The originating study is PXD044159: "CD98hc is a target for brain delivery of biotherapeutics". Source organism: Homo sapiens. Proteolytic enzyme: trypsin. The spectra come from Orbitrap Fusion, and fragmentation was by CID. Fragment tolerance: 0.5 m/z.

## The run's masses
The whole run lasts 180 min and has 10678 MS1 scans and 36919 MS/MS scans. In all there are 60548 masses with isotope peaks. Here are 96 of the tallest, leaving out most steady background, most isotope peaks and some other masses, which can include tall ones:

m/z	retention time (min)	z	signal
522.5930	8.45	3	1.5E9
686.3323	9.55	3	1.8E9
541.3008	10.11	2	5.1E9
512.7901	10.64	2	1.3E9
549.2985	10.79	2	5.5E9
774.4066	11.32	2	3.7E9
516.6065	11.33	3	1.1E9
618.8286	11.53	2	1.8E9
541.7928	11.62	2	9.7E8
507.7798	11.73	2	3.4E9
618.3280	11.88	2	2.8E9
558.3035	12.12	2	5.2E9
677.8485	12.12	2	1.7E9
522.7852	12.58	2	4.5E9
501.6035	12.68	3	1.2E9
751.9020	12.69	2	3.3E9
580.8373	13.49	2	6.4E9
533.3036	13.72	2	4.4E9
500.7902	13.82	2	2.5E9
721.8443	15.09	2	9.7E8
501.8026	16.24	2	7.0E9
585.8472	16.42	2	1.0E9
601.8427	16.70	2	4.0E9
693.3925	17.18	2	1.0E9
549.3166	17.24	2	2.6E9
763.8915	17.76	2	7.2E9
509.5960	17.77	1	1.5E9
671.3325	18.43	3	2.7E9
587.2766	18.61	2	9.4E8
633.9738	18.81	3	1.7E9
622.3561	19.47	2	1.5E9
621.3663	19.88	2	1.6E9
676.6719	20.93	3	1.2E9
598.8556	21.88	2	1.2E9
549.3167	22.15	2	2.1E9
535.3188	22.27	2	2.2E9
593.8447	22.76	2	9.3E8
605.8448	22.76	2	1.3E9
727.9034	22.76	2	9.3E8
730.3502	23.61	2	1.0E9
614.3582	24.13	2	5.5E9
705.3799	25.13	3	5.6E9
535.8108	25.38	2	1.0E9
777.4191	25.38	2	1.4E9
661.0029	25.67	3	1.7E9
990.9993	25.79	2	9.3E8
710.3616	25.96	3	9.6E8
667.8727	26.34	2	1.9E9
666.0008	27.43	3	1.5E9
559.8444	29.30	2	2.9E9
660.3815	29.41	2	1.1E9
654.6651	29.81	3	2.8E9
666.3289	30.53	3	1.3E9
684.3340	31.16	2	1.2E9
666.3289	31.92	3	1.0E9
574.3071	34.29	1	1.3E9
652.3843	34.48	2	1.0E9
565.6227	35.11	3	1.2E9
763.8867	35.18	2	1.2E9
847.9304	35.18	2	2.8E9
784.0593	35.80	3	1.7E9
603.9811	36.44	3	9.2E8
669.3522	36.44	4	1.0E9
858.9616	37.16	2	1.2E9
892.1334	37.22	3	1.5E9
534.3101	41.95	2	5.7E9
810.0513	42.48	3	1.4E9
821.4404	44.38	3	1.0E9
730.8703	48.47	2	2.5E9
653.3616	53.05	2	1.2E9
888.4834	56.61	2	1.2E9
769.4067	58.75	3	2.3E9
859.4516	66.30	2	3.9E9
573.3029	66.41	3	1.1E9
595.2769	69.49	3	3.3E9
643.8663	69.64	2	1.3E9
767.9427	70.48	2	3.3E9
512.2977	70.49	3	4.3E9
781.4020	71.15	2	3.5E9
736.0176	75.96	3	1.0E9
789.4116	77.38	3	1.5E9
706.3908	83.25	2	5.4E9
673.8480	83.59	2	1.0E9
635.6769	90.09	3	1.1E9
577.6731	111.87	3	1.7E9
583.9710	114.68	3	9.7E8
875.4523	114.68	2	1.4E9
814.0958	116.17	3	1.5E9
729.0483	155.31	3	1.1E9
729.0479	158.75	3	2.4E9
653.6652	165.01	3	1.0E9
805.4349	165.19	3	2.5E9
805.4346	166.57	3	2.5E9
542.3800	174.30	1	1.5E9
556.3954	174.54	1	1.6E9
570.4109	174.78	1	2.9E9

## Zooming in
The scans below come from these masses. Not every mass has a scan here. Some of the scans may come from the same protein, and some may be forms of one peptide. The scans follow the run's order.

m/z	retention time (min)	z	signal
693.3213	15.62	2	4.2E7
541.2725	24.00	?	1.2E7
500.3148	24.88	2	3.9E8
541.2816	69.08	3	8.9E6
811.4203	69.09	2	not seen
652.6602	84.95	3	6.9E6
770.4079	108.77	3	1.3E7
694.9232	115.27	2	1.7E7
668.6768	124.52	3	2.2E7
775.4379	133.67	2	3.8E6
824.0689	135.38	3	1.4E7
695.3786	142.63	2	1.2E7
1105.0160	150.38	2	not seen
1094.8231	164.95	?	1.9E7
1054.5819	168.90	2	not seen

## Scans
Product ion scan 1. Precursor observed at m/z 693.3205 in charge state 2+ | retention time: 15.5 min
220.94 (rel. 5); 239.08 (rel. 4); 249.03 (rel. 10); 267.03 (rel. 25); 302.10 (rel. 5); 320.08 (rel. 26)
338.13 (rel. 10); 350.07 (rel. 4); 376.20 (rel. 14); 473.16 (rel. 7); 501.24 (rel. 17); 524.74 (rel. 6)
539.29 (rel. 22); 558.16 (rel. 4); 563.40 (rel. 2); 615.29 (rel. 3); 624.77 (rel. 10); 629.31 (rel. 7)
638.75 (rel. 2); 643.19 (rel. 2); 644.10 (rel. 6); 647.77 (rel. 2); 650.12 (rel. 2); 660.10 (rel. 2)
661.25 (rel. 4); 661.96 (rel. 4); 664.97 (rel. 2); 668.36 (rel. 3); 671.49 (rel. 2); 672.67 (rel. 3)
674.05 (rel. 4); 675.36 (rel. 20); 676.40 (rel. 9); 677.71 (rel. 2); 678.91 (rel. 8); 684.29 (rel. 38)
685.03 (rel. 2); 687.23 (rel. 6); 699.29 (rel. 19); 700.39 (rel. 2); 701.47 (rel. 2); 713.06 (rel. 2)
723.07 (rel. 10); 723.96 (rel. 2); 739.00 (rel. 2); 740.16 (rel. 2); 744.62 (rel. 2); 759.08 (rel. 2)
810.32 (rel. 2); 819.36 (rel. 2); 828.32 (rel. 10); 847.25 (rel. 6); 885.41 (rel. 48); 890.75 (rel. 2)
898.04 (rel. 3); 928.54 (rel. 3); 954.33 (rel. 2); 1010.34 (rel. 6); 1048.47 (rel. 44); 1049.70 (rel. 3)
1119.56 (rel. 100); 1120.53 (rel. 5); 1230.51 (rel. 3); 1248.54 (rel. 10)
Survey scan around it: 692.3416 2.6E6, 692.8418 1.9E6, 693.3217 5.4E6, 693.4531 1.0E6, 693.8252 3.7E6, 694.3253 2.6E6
Putative peptide: HEAYGEC[Carbamidomethyl]YK[TMT6plex] (0.99)
From: Collagen alpha-2(VI) chain (COL6A2, P12110)
Interpreted peaks:
- 376.20: y1
- 539.29: y2
- 699.29: y3
- 828.32: y4
- 885.41: y5
- 1048.47: y6
- 524.74: y6^2+
- 1119.56: y7
- 1248.54: y8
- 624.77: y8^2+
- 267.03: b2
- 338.13: b3
- 501.24: b4
- 558.16: b5
- 687.23: b6
- 847.25: b7
- 1010.34: b8
- 810.32: y4-H2O
- 1230.51: y8-H2O
- 249.03: b2-H2O
- 320.08: b3-H2O
- 239.08: a2
- 473.16: a4
- 684.29: parent-H2O^2+
- 700.39: y3 M+1
- 1120.53: y7 M+1

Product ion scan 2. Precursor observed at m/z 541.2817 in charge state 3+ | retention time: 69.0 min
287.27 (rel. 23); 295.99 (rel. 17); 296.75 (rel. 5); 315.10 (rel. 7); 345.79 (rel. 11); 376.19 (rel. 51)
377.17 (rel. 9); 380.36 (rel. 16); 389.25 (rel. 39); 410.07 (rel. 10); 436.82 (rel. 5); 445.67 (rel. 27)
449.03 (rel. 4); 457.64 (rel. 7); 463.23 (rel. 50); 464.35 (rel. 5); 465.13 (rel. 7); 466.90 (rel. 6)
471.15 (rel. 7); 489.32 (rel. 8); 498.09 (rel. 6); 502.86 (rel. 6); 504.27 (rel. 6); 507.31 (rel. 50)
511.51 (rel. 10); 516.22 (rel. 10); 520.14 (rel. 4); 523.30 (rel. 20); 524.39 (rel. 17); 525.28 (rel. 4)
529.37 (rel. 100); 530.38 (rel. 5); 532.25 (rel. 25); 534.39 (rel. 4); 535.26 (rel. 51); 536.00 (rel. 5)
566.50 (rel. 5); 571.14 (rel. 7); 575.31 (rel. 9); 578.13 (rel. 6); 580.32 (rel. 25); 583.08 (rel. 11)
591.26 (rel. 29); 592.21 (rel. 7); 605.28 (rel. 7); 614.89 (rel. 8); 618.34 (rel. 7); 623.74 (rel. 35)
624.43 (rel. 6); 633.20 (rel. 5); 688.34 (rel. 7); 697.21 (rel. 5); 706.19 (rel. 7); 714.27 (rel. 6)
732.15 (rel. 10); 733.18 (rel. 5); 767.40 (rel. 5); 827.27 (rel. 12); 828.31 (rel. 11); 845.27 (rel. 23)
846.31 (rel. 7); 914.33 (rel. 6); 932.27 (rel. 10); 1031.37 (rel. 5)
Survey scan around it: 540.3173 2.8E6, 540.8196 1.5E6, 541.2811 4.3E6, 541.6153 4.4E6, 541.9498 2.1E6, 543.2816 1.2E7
Putative peptide: EVDEQMLSVQSK[TMT6plex] (0.99)
From: Tubulin beta-4A chain (TUBB4A, P04350)
Interpreted peaks:
- 376.19: y1
- 463.23: y2
- 591.26: y3
- 345.79: y4^2+
- 389.25: y5^2+
- 445.67: y6^2+
- 511.51: y7^2+
- 575.31: y8^2+
- 697.21: y10^2+
- 732.15: b6
- 845.27: b7
- 932.27: b8
- 1031.37: b9
- 516.22: b9^2+
- 580.32: b10^2+
- 623.74: b11^2+
- 583.08: b5-H2O
- 827.27: b7-H2O
- 914.33: b8-H2O
- 457.64: b8-H2O^2+
- 507.31: b9-H2O^2+
- 571.14: b10-H2O^2+
- 614.89: b11-H2O^2+
- 535.26: parent-H2O^3+
- 377.17: y1 M+1
- 464.35: y2 M+1
- 592.21: y3 M+1
- 733.18: b6 M+1
- 846.31: b7 M+1

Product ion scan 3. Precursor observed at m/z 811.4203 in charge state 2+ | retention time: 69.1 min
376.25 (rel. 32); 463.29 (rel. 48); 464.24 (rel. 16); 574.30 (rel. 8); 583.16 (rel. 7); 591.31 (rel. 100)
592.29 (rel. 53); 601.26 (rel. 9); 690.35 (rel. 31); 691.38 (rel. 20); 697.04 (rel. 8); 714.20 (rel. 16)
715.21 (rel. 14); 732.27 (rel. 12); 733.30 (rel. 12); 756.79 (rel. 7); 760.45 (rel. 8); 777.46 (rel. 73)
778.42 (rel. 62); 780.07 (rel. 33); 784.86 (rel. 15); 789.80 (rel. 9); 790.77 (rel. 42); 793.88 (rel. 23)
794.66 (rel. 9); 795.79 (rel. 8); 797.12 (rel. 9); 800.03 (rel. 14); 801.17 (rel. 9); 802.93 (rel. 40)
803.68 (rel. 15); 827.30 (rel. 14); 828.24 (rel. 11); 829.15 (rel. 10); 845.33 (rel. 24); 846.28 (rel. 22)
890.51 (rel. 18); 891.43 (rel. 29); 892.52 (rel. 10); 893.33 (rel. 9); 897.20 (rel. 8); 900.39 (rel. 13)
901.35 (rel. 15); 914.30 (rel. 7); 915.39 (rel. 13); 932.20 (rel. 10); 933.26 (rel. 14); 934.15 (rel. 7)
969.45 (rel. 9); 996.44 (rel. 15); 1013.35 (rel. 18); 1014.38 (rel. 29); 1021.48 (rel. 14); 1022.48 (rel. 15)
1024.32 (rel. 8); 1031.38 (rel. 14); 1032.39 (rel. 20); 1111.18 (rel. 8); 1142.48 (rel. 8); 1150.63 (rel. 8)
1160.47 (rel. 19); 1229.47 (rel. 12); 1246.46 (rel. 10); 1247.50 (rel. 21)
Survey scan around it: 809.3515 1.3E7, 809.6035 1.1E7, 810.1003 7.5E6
Same neutral mass as scan 2, at another charge and at about the same time. The peaks in common include that scan's b6, b7, b9, y1, y2 and y3.
Putative peptide: EVDEQMLSVQSK[TMT6plex] (0.99)
From: Tubulin beta-4A chain (TUBB4A, P04350)
Interpreted peaks:
- 376.25: y1
- 463.29: y2
- 591.31: y3
- 690.35: y4
- 777.46: y5
- 890.51: y6
- 1021.48: y7
- 601.26: b5
- 732.27: b6
- 845.33: b7
- 1031.38: b9
- 1246.46: b11
- 574.30: y3-NH3
- 760.45: y5-NH3
- 583.16: b5-H2O
- 714.20: b6-H2O
- 827.30: b7-H2O
- 914.30: b8-H2O
- 915.39: b8-NH3
- 1013.35: b9-H2O
- 1014.38: b9-NH3
- 1142.48: b10-NH3
- 1229.47: b11-NH3
- 464.24: y2 M+1

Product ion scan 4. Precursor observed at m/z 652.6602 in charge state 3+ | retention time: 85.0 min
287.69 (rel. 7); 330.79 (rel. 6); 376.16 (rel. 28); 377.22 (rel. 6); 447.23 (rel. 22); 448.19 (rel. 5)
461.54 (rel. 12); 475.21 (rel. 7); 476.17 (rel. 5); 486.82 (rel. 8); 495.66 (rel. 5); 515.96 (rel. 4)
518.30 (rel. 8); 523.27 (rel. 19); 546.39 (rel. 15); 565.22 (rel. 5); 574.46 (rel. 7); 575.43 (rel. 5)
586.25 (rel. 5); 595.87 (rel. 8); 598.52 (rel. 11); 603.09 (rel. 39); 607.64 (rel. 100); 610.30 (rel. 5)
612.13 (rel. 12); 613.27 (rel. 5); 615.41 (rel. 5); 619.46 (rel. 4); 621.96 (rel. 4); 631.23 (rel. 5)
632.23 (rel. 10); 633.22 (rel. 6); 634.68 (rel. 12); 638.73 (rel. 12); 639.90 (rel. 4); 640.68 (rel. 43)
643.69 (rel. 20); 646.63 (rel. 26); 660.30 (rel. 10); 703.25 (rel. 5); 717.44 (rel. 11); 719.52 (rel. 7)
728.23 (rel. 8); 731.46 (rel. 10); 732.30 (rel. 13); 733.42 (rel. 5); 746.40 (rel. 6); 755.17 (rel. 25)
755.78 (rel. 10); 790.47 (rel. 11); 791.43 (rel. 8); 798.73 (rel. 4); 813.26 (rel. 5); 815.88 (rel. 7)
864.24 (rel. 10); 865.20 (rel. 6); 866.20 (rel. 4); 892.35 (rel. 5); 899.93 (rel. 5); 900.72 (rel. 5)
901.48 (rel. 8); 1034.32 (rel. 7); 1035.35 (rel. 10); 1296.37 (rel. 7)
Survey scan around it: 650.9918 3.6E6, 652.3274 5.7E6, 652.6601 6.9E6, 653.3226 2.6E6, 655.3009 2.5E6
Putative peptide: MDENEFVAVTSTNAAK[TMT6plex] (0.99)
From: Dihydropyrimidinase-related protein 4 (DPYSL4, O14531)
Interpreted peaks:
- 376.16: y1
- 447.23: y2
- 518.30: y3
- 632.23: y4
- 546.39: y9^2+
- 595.87: y10^2+
- 1035.35: b9
- 612.13: b11^2+
- 755.17: b14^2+
- 660.30: y11-H2O^2+
- 603.09: b11-H2O^2+
- 746.40: b14-H2O^2+
- 646.63: parent-H2O^3+
- 377.22: y1 M+1
- 448.19: y2 M+1
- 633.22: y4 M+1

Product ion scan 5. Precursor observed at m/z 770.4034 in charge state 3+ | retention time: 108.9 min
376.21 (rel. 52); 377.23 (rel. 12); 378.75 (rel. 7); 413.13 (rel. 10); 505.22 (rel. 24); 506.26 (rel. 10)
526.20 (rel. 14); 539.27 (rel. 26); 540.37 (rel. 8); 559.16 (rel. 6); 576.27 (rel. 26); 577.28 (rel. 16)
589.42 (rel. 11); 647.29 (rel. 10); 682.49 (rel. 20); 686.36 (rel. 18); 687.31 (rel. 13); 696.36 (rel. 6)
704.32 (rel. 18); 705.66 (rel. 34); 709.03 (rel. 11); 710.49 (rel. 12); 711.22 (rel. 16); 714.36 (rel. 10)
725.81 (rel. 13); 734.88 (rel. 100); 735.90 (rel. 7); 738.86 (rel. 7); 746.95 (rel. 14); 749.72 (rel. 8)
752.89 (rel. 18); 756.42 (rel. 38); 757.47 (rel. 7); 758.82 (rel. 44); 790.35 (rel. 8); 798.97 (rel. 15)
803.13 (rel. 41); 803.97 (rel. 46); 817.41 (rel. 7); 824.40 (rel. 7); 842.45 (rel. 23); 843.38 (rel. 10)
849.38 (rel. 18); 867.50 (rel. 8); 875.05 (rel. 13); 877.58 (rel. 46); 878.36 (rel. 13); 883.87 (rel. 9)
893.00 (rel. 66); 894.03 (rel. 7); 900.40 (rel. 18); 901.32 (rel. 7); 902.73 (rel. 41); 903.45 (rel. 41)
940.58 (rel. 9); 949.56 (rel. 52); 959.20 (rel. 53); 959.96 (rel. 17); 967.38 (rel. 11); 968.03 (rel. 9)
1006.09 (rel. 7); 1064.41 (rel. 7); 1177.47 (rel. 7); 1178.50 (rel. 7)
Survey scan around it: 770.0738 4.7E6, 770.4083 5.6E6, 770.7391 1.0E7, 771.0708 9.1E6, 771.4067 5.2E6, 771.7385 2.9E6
Putative peptide: [TMT6plex]-QYTSPEEIDAQ[Deamidated]LQAEK[TMT6plex] (0.60) / [TMT6plex]-Q[Deamidated]YTSPEEIDAQLQAEK[TMT6plex] (0.20)
Positional isomers that this scan does not fully resolve.
From: 28 kDa heat- and acid-stable phosphoprotein (PDAP1, Q13442)
Interpreted peaks, assuming the first:
- 376.21: y1
- 505.22: y2
- 576.27: y3
- 704.32: y4
- 817.41: y5
- 1064.41: b7
- 1177.47: b8
- 589.42: b8^2+
- 647.29: b9^2+
- 682.49: b10^2+
- 746.95: b11^2+
- 803.13: b12^2+
- 867.50: b13^2+
- 902.73: b14^2+
- 559.16: y3-NH3
- 686.36: y4-H2O
- 967.38: b15^2+ or y15-H2O^2+
- 377.23: y1 M+1
- 506.26: y2 M+1

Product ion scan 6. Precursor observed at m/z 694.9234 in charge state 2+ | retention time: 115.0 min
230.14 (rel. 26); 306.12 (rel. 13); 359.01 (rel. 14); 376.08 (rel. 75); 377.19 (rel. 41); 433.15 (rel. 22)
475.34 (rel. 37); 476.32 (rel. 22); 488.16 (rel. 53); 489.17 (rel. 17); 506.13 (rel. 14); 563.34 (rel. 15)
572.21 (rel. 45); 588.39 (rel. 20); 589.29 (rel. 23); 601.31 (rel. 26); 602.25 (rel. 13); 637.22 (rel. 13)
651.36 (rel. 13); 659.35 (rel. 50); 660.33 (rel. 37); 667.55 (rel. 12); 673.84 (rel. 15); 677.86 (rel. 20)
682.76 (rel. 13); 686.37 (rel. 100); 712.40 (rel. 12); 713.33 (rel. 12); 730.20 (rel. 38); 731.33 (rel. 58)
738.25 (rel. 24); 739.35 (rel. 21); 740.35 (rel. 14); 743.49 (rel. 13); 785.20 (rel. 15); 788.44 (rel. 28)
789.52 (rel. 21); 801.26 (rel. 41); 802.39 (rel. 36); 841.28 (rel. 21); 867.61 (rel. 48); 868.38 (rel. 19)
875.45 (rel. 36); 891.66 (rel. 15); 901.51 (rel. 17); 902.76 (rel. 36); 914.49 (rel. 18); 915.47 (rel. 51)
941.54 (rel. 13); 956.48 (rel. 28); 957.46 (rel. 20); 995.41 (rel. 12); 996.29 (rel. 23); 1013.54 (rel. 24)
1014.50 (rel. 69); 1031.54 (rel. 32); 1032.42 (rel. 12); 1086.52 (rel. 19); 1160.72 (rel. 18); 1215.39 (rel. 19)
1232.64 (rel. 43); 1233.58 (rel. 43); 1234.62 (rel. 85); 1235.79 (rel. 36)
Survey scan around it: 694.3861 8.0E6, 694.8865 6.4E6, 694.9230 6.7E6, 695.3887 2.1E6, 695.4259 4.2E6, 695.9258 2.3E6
Putative peptide: [TMT6plex]-EELEALVK[TMT6plex] (0.99)
From: Dihydropyrimidinase-related protein 4 (DPYSL4, O14531)
Interpreted peaks:
- 376.08: y1
- 475.34: y2
- 588.39: y3
- 659.35: y4
- 788.44: y5
- 901.51: y6
- 359.01: b1
- 488.16: b2
- 601.31: b3
- 730.20: b4
- 801.26: b5
- 914.49: b6
- 1013.54: b7
- 712.40: b4-H2O
- 995.41: b7-H2O
- 489.17: b2 M+1
- 602.25: b3 M+1

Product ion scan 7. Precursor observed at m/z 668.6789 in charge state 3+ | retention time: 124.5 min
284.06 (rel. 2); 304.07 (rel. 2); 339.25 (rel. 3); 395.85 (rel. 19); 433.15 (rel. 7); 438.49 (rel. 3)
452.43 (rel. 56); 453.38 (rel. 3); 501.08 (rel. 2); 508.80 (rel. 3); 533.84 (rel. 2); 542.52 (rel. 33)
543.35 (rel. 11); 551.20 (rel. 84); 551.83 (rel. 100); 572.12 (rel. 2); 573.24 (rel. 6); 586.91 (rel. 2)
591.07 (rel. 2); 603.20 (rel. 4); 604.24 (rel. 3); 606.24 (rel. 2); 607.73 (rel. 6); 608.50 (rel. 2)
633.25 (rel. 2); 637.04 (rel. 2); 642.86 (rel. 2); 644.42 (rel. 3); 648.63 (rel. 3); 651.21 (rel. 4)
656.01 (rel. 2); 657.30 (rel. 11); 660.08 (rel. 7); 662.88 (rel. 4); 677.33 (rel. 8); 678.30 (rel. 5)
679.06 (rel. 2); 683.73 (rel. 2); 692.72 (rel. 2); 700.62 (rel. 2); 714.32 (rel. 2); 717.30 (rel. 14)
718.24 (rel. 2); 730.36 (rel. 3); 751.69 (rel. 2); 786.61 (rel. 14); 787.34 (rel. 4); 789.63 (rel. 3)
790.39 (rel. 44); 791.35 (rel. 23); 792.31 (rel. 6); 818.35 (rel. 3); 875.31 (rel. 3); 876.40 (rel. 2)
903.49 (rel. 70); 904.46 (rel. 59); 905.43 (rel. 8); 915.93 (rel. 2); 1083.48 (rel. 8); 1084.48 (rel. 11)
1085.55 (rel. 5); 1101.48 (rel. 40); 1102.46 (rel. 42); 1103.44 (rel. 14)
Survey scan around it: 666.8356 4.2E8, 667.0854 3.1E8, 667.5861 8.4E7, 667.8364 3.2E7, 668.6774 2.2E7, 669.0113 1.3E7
Putative peptide: [TMT6plex]-DNFALIPEGTNGIEER (0.99)
From: Dihydropyrimidinase-related protein 4 (DPYSL4, O14531)
Interpreted peaks:
- 304.07: y2
- 433.15: y3
- 603.20: y5
- 717.30: y6
- 818.35: y7
- 875.31: y8
- 1101.48: y10
- 551.20: y10^2+
- 607.73: y11^2+
- 606.24: b3
- 677.33: b4
- 790.39: b5
- 395.85: b5^2+
- 903.49: b6
- 452.43: b6^2+
- 644.42: b10^2+
- 786.61: b13^2+
- 1083.48: y10-H2O
- 1084.48: y10-NH3
- 718.24: y6 M+1
- 791.35: b5 M+1
- 1085.55: y10-NH3 M+1

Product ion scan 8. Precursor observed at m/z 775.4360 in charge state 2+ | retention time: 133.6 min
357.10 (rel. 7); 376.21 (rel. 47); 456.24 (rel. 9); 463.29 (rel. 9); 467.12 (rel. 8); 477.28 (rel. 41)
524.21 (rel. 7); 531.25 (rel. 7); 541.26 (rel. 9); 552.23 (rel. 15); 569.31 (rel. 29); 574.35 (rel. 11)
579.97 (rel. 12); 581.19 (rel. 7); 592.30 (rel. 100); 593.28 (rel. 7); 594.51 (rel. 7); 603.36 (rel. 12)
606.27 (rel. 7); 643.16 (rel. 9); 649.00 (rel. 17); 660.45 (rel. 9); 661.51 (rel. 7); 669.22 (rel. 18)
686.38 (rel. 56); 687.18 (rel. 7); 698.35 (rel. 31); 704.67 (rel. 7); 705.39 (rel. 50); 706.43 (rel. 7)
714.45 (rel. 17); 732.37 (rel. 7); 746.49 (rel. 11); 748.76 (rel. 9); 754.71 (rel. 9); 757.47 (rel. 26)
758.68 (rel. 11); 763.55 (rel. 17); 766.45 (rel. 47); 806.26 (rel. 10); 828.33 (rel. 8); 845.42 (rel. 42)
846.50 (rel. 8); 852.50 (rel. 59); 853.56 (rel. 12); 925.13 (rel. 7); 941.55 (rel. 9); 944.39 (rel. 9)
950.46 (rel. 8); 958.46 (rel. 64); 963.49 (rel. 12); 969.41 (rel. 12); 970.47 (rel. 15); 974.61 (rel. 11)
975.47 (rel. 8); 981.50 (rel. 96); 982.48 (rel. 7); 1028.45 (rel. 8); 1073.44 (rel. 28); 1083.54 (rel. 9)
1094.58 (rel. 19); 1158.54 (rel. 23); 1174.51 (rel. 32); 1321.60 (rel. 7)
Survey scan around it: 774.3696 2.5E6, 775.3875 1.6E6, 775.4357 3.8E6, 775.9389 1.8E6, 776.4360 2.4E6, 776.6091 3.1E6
Putative peptide: VLDQIEFLDTK[TMT6plex] (0.99)
From: Antiviral innate immune response effector IFIT1 (IFIT1, P09914)
Interpreted peaks:
- 376.21: y1
- 477.28: y2
- 592.30: y3
- 705.39: y4
- 852.50: y5
- 981.50: y6
- 1094.58: y7
- 456.24: b4
- 569.31: b5
- 698.35: b6
- 845.42: b7
- 958.46: b8
- 1073.44: b9
- 1174.51: b10
- 574.35: y3-H2O
- 963.49: y6-H2O
- 660.45: y9-H2O^2+
- 552.23: b5-NH3
- 828.33: b7-NH3
- 541.26: a5
- 766.45: parent-H2O^2+
- 593.28: y3 M+1
- 706.43: y4 M+1
- 846.50: b7 M+1
- 853.56: y5 M+1
- 982.48: y6 M+1

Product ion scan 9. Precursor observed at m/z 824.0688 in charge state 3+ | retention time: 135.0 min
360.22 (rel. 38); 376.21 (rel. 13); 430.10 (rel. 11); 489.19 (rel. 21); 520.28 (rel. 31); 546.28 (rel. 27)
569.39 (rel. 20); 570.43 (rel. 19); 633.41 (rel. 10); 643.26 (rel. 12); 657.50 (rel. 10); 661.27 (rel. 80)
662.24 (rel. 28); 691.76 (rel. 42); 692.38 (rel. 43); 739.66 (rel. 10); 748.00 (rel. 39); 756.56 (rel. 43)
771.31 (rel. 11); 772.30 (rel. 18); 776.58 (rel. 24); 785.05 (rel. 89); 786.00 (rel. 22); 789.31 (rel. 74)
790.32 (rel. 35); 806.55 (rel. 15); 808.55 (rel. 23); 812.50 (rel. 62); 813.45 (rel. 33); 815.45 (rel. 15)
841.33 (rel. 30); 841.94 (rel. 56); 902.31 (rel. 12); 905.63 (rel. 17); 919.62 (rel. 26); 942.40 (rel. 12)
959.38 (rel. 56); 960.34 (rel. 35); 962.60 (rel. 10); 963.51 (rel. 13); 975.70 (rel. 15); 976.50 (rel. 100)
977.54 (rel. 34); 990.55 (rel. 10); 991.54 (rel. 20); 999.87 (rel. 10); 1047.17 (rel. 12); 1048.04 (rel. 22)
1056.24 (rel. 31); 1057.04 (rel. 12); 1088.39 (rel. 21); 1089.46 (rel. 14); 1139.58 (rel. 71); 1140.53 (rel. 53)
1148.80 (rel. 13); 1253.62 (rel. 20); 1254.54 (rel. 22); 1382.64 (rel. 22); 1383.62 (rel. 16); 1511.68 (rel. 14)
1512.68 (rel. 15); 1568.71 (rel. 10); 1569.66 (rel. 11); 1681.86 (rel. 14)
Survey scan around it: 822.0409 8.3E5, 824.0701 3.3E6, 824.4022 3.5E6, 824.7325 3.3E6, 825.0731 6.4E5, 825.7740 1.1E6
Putative peptide: [TMT6plex]-LLIDEYYNEEGLQN[Deamidated]GEGQR (0.99)
From: Protein 4.2 (EPB42, P16452)
Interpreted peaks:
- 360.22: y3
- 489.19: y4
- 546.28: y5
- 661.27: y6
- 789.31: y7
- 902.31: y8
- 959.38: y9
- 1088.39: y10
- 748.00: y13^2+
- 569.39: b3
- 976.50: b6
- 1139.58: b7
- 1253.62: b8
- 1382.64: b9
- 691.76: b9^2+
- 1511.68: b10
- 756.56: b10^2+
- 1568.71: b11
- 785.05: b11^2+
- 1681.86: b12
- 841.33: b12^2+
- 905.63: b13^2+
- 991.54: b15^2+
- 1056.24: b16^2+
- 1148.80: b18^2+
- 643.26: y6-H2O
- 771.31: y7-H2O
- 772.30: y7-NH3
- 657.50: y12-H2O^2+
- 1047.17: b16-H2O^2+
- 942.40: y9-NH3 or y16-H2O^2+
- 662.24: y6 M+1
- 790.32: y7 M+1
- 960.34: y9 M+1
- 977.54: b6 M+1
- 1089.46: y10 M+1
- 1140.53: b7 M+1
- 1383.62: b9 M+1
- 1512.68: b10 M+1
- 1569.66: b11 M+1

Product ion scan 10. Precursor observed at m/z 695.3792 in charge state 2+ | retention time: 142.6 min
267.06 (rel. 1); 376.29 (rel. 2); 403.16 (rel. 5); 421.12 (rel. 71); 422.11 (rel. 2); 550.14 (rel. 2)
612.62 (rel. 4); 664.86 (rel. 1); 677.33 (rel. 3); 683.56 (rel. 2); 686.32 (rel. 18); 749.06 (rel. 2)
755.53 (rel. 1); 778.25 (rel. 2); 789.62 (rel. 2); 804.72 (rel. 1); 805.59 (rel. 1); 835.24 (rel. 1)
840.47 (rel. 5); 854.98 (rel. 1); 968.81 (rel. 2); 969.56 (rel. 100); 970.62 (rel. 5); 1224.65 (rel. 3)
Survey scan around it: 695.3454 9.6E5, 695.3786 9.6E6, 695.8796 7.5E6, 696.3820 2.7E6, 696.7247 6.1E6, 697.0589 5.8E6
Putative peptide: [TMT6plex]-AVLVDLEPGTM[Oxidation] (0.90) / [TMT6plex]-AVLVDLEP[Oxidation]GTM (0.10)
Positional isomers that this scan does not fully resolve.
From: Tubulin beta-4A chain (TUBB4A, P04350) (or a close relative)
Interpreted peaks, assuming the first:
- 267.06: y2
- 421.12: y4
- 550.14: y5
- 840.47: b6
- 969.56: b7
- 1224.65: b10
- 403.16: y4-H2O
- 686.32: parent-H2O^2+
- 422.11: y4 M+1
- 970.62: b7 M+1

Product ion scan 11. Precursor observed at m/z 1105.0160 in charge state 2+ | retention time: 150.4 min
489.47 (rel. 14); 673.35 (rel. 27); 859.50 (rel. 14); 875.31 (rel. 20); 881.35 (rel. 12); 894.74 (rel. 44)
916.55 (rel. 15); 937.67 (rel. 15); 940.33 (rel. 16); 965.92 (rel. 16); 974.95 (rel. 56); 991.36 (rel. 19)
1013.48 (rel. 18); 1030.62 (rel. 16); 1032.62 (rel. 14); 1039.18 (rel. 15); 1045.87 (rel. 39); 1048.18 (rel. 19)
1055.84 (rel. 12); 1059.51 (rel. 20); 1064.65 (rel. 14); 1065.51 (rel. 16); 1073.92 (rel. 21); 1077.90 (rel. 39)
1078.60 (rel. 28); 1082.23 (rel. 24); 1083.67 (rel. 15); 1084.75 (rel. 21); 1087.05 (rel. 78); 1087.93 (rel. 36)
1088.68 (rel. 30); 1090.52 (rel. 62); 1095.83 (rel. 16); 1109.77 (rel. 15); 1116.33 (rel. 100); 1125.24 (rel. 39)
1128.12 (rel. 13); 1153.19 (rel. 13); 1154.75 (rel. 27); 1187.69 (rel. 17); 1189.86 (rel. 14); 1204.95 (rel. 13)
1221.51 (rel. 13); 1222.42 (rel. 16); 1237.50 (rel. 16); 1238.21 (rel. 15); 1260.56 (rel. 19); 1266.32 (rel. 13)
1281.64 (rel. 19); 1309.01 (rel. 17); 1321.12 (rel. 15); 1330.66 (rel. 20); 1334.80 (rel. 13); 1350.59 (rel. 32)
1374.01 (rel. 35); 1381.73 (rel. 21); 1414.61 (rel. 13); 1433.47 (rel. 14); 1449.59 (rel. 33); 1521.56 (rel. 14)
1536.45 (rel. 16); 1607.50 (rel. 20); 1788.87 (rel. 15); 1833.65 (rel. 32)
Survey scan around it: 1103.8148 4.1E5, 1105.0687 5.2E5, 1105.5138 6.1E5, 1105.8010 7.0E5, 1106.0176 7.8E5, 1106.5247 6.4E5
Putative peptide: MEC[Carbamidomethyl]PEIDC[Carbamidomethyl]EEGWALLK[TMT6plex] (0.99)
From: Antiviral innate immune response effector IFIT1 (IFIT1, P09914)
Interpreted peaks:
- 489.47: y2
- 673.35: y4
- 859.50: y5
- 916.55: y6
- 1045.87: y7
- 1334.80: y9
- 1449.59: y10
- 1788.87: y13
- 894.74: y13^2+
- 974.95: y14^2+
- 875.31: b7
- 1350.59: b11
- 1536.45: b12
- 1607.50: b13
- 1833.65: b15
- 1095.83: parent-H2O^2+

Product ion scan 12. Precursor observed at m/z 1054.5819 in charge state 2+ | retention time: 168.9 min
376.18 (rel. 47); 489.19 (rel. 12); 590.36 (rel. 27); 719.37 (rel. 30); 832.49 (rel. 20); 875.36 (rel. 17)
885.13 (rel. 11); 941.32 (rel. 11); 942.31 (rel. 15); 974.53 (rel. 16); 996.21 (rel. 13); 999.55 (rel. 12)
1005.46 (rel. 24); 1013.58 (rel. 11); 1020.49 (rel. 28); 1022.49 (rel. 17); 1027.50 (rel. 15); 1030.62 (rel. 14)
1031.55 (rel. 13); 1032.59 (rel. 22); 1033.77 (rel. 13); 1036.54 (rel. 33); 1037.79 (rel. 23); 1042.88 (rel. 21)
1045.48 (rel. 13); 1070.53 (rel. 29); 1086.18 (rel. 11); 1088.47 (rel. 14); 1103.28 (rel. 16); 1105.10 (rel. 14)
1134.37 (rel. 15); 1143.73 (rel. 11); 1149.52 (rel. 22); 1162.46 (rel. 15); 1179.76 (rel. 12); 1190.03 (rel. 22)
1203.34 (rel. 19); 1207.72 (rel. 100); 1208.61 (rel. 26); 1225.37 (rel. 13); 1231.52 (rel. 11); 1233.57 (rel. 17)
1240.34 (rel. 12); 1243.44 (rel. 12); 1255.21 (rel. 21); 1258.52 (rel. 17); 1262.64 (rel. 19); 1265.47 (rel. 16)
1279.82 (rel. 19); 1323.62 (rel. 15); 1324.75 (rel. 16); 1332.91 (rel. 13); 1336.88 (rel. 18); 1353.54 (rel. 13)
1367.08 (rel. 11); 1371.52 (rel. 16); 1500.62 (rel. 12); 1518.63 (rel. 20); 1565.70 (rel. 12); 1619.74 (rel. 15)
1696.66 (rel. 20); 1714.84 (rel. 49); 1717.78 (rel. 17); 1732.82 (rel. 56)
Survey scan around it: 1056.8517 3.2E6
Putative peptide: TVQLTSSELESTLETLK[TMT6plex] (0.99)
From: Leucine-rich PPR motif-containing protein, mitochondrial (LRPPRC, P42704)
Interpreted peaks:
- 376.18: y1
- 489.19: y2
- 590.36: y3
- 719.37: y4
- 832.49: y5
- 1020.49: y7
- 1149.52: y8
- 1262.64: y9
- 1565.70: y12
- 1088.47: b10
- 1518.63: b14
- 1619.74: b15
- 1732.82: b16
- 941.32: b9-H2O
- 942.31: b9-NH3
- 1070.53: b10-H2O
- 1258.52: b12-H2O
- 1371.52: b13-H2O
- 1500.62: b14-H2O
- 1714.84: b16-H2O
- 1045.48: parent-H2O^2+

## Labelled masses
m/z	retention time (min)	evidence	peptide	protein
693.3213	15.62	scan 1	HEAYGEC[Carbamidomethyl]YK[TMT6plex]	COL6A2
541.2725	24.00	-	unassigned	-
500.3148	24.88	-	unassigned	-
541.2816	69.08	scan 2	EVDEQMLSVQSK[TMT6plex]	TUBB4A
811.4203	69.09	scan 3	EVDEQMLSVQSK[TMT6plex]	TUBB4A
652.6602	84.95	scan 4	MDENEFVAVTSTNAAK[TMT6plex]	DPYSL4
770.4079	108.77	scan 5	[TMT6plex]-QYTSPEEIDAQ[Deamidated]LQAEK[TMT6plex] (site uncertain)	PDAP1
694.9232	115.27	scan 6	[TMT6plex]-EELEALVK[TMT6plex]	DPYSL4
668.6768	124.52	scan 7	[TMT6plex]-DNFALIPEGTNGIEER	DPYSL4
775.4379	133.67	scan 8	VLDQIEFLDTK[TMT6plex]	IFIT1
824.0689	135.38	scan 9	[TMT6plex]-LLIDEYYNEEGLQN[Deamidated]GEGQR	EPB42
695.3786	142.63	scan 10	[TMT6plex]-AVLVDLEPGTM[Oxidation] (site uncertain)	TUBB4A (or a close relative)
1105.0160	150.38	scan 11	MEC[Carbamidomethyl]PEIDC[Carbamidomethyl]EEGWALLK[TMT6plex]	IFIT1
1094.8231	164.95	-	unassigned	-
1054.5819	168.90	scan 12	TVQLTSSELESTLETLK[TMT6plex]	LRPPRC

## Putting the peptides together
- Scans 2, 3 and 10: 2 peptides of Tubulin beta-4A chain (TUBB4A, P04350). These scans cover residues 63-73 and 325-336 of its 444 residues. 1 of the peptides could also come from a close relative.
- Scans 4, 6 and 7: 3 peptides of Dihydropyrimidinase-related protein 4 (DPYSL4, O14531). These scans cover residues 150-157, 346-361 and 375-390 of its 572 residues.
- Scans 8 and 11: 2 peptides of Antiviral innate immune response effector IFIT1 (IFIT1, P09914). These scans cover residues 39-49 and 136-151 of its 478 residues.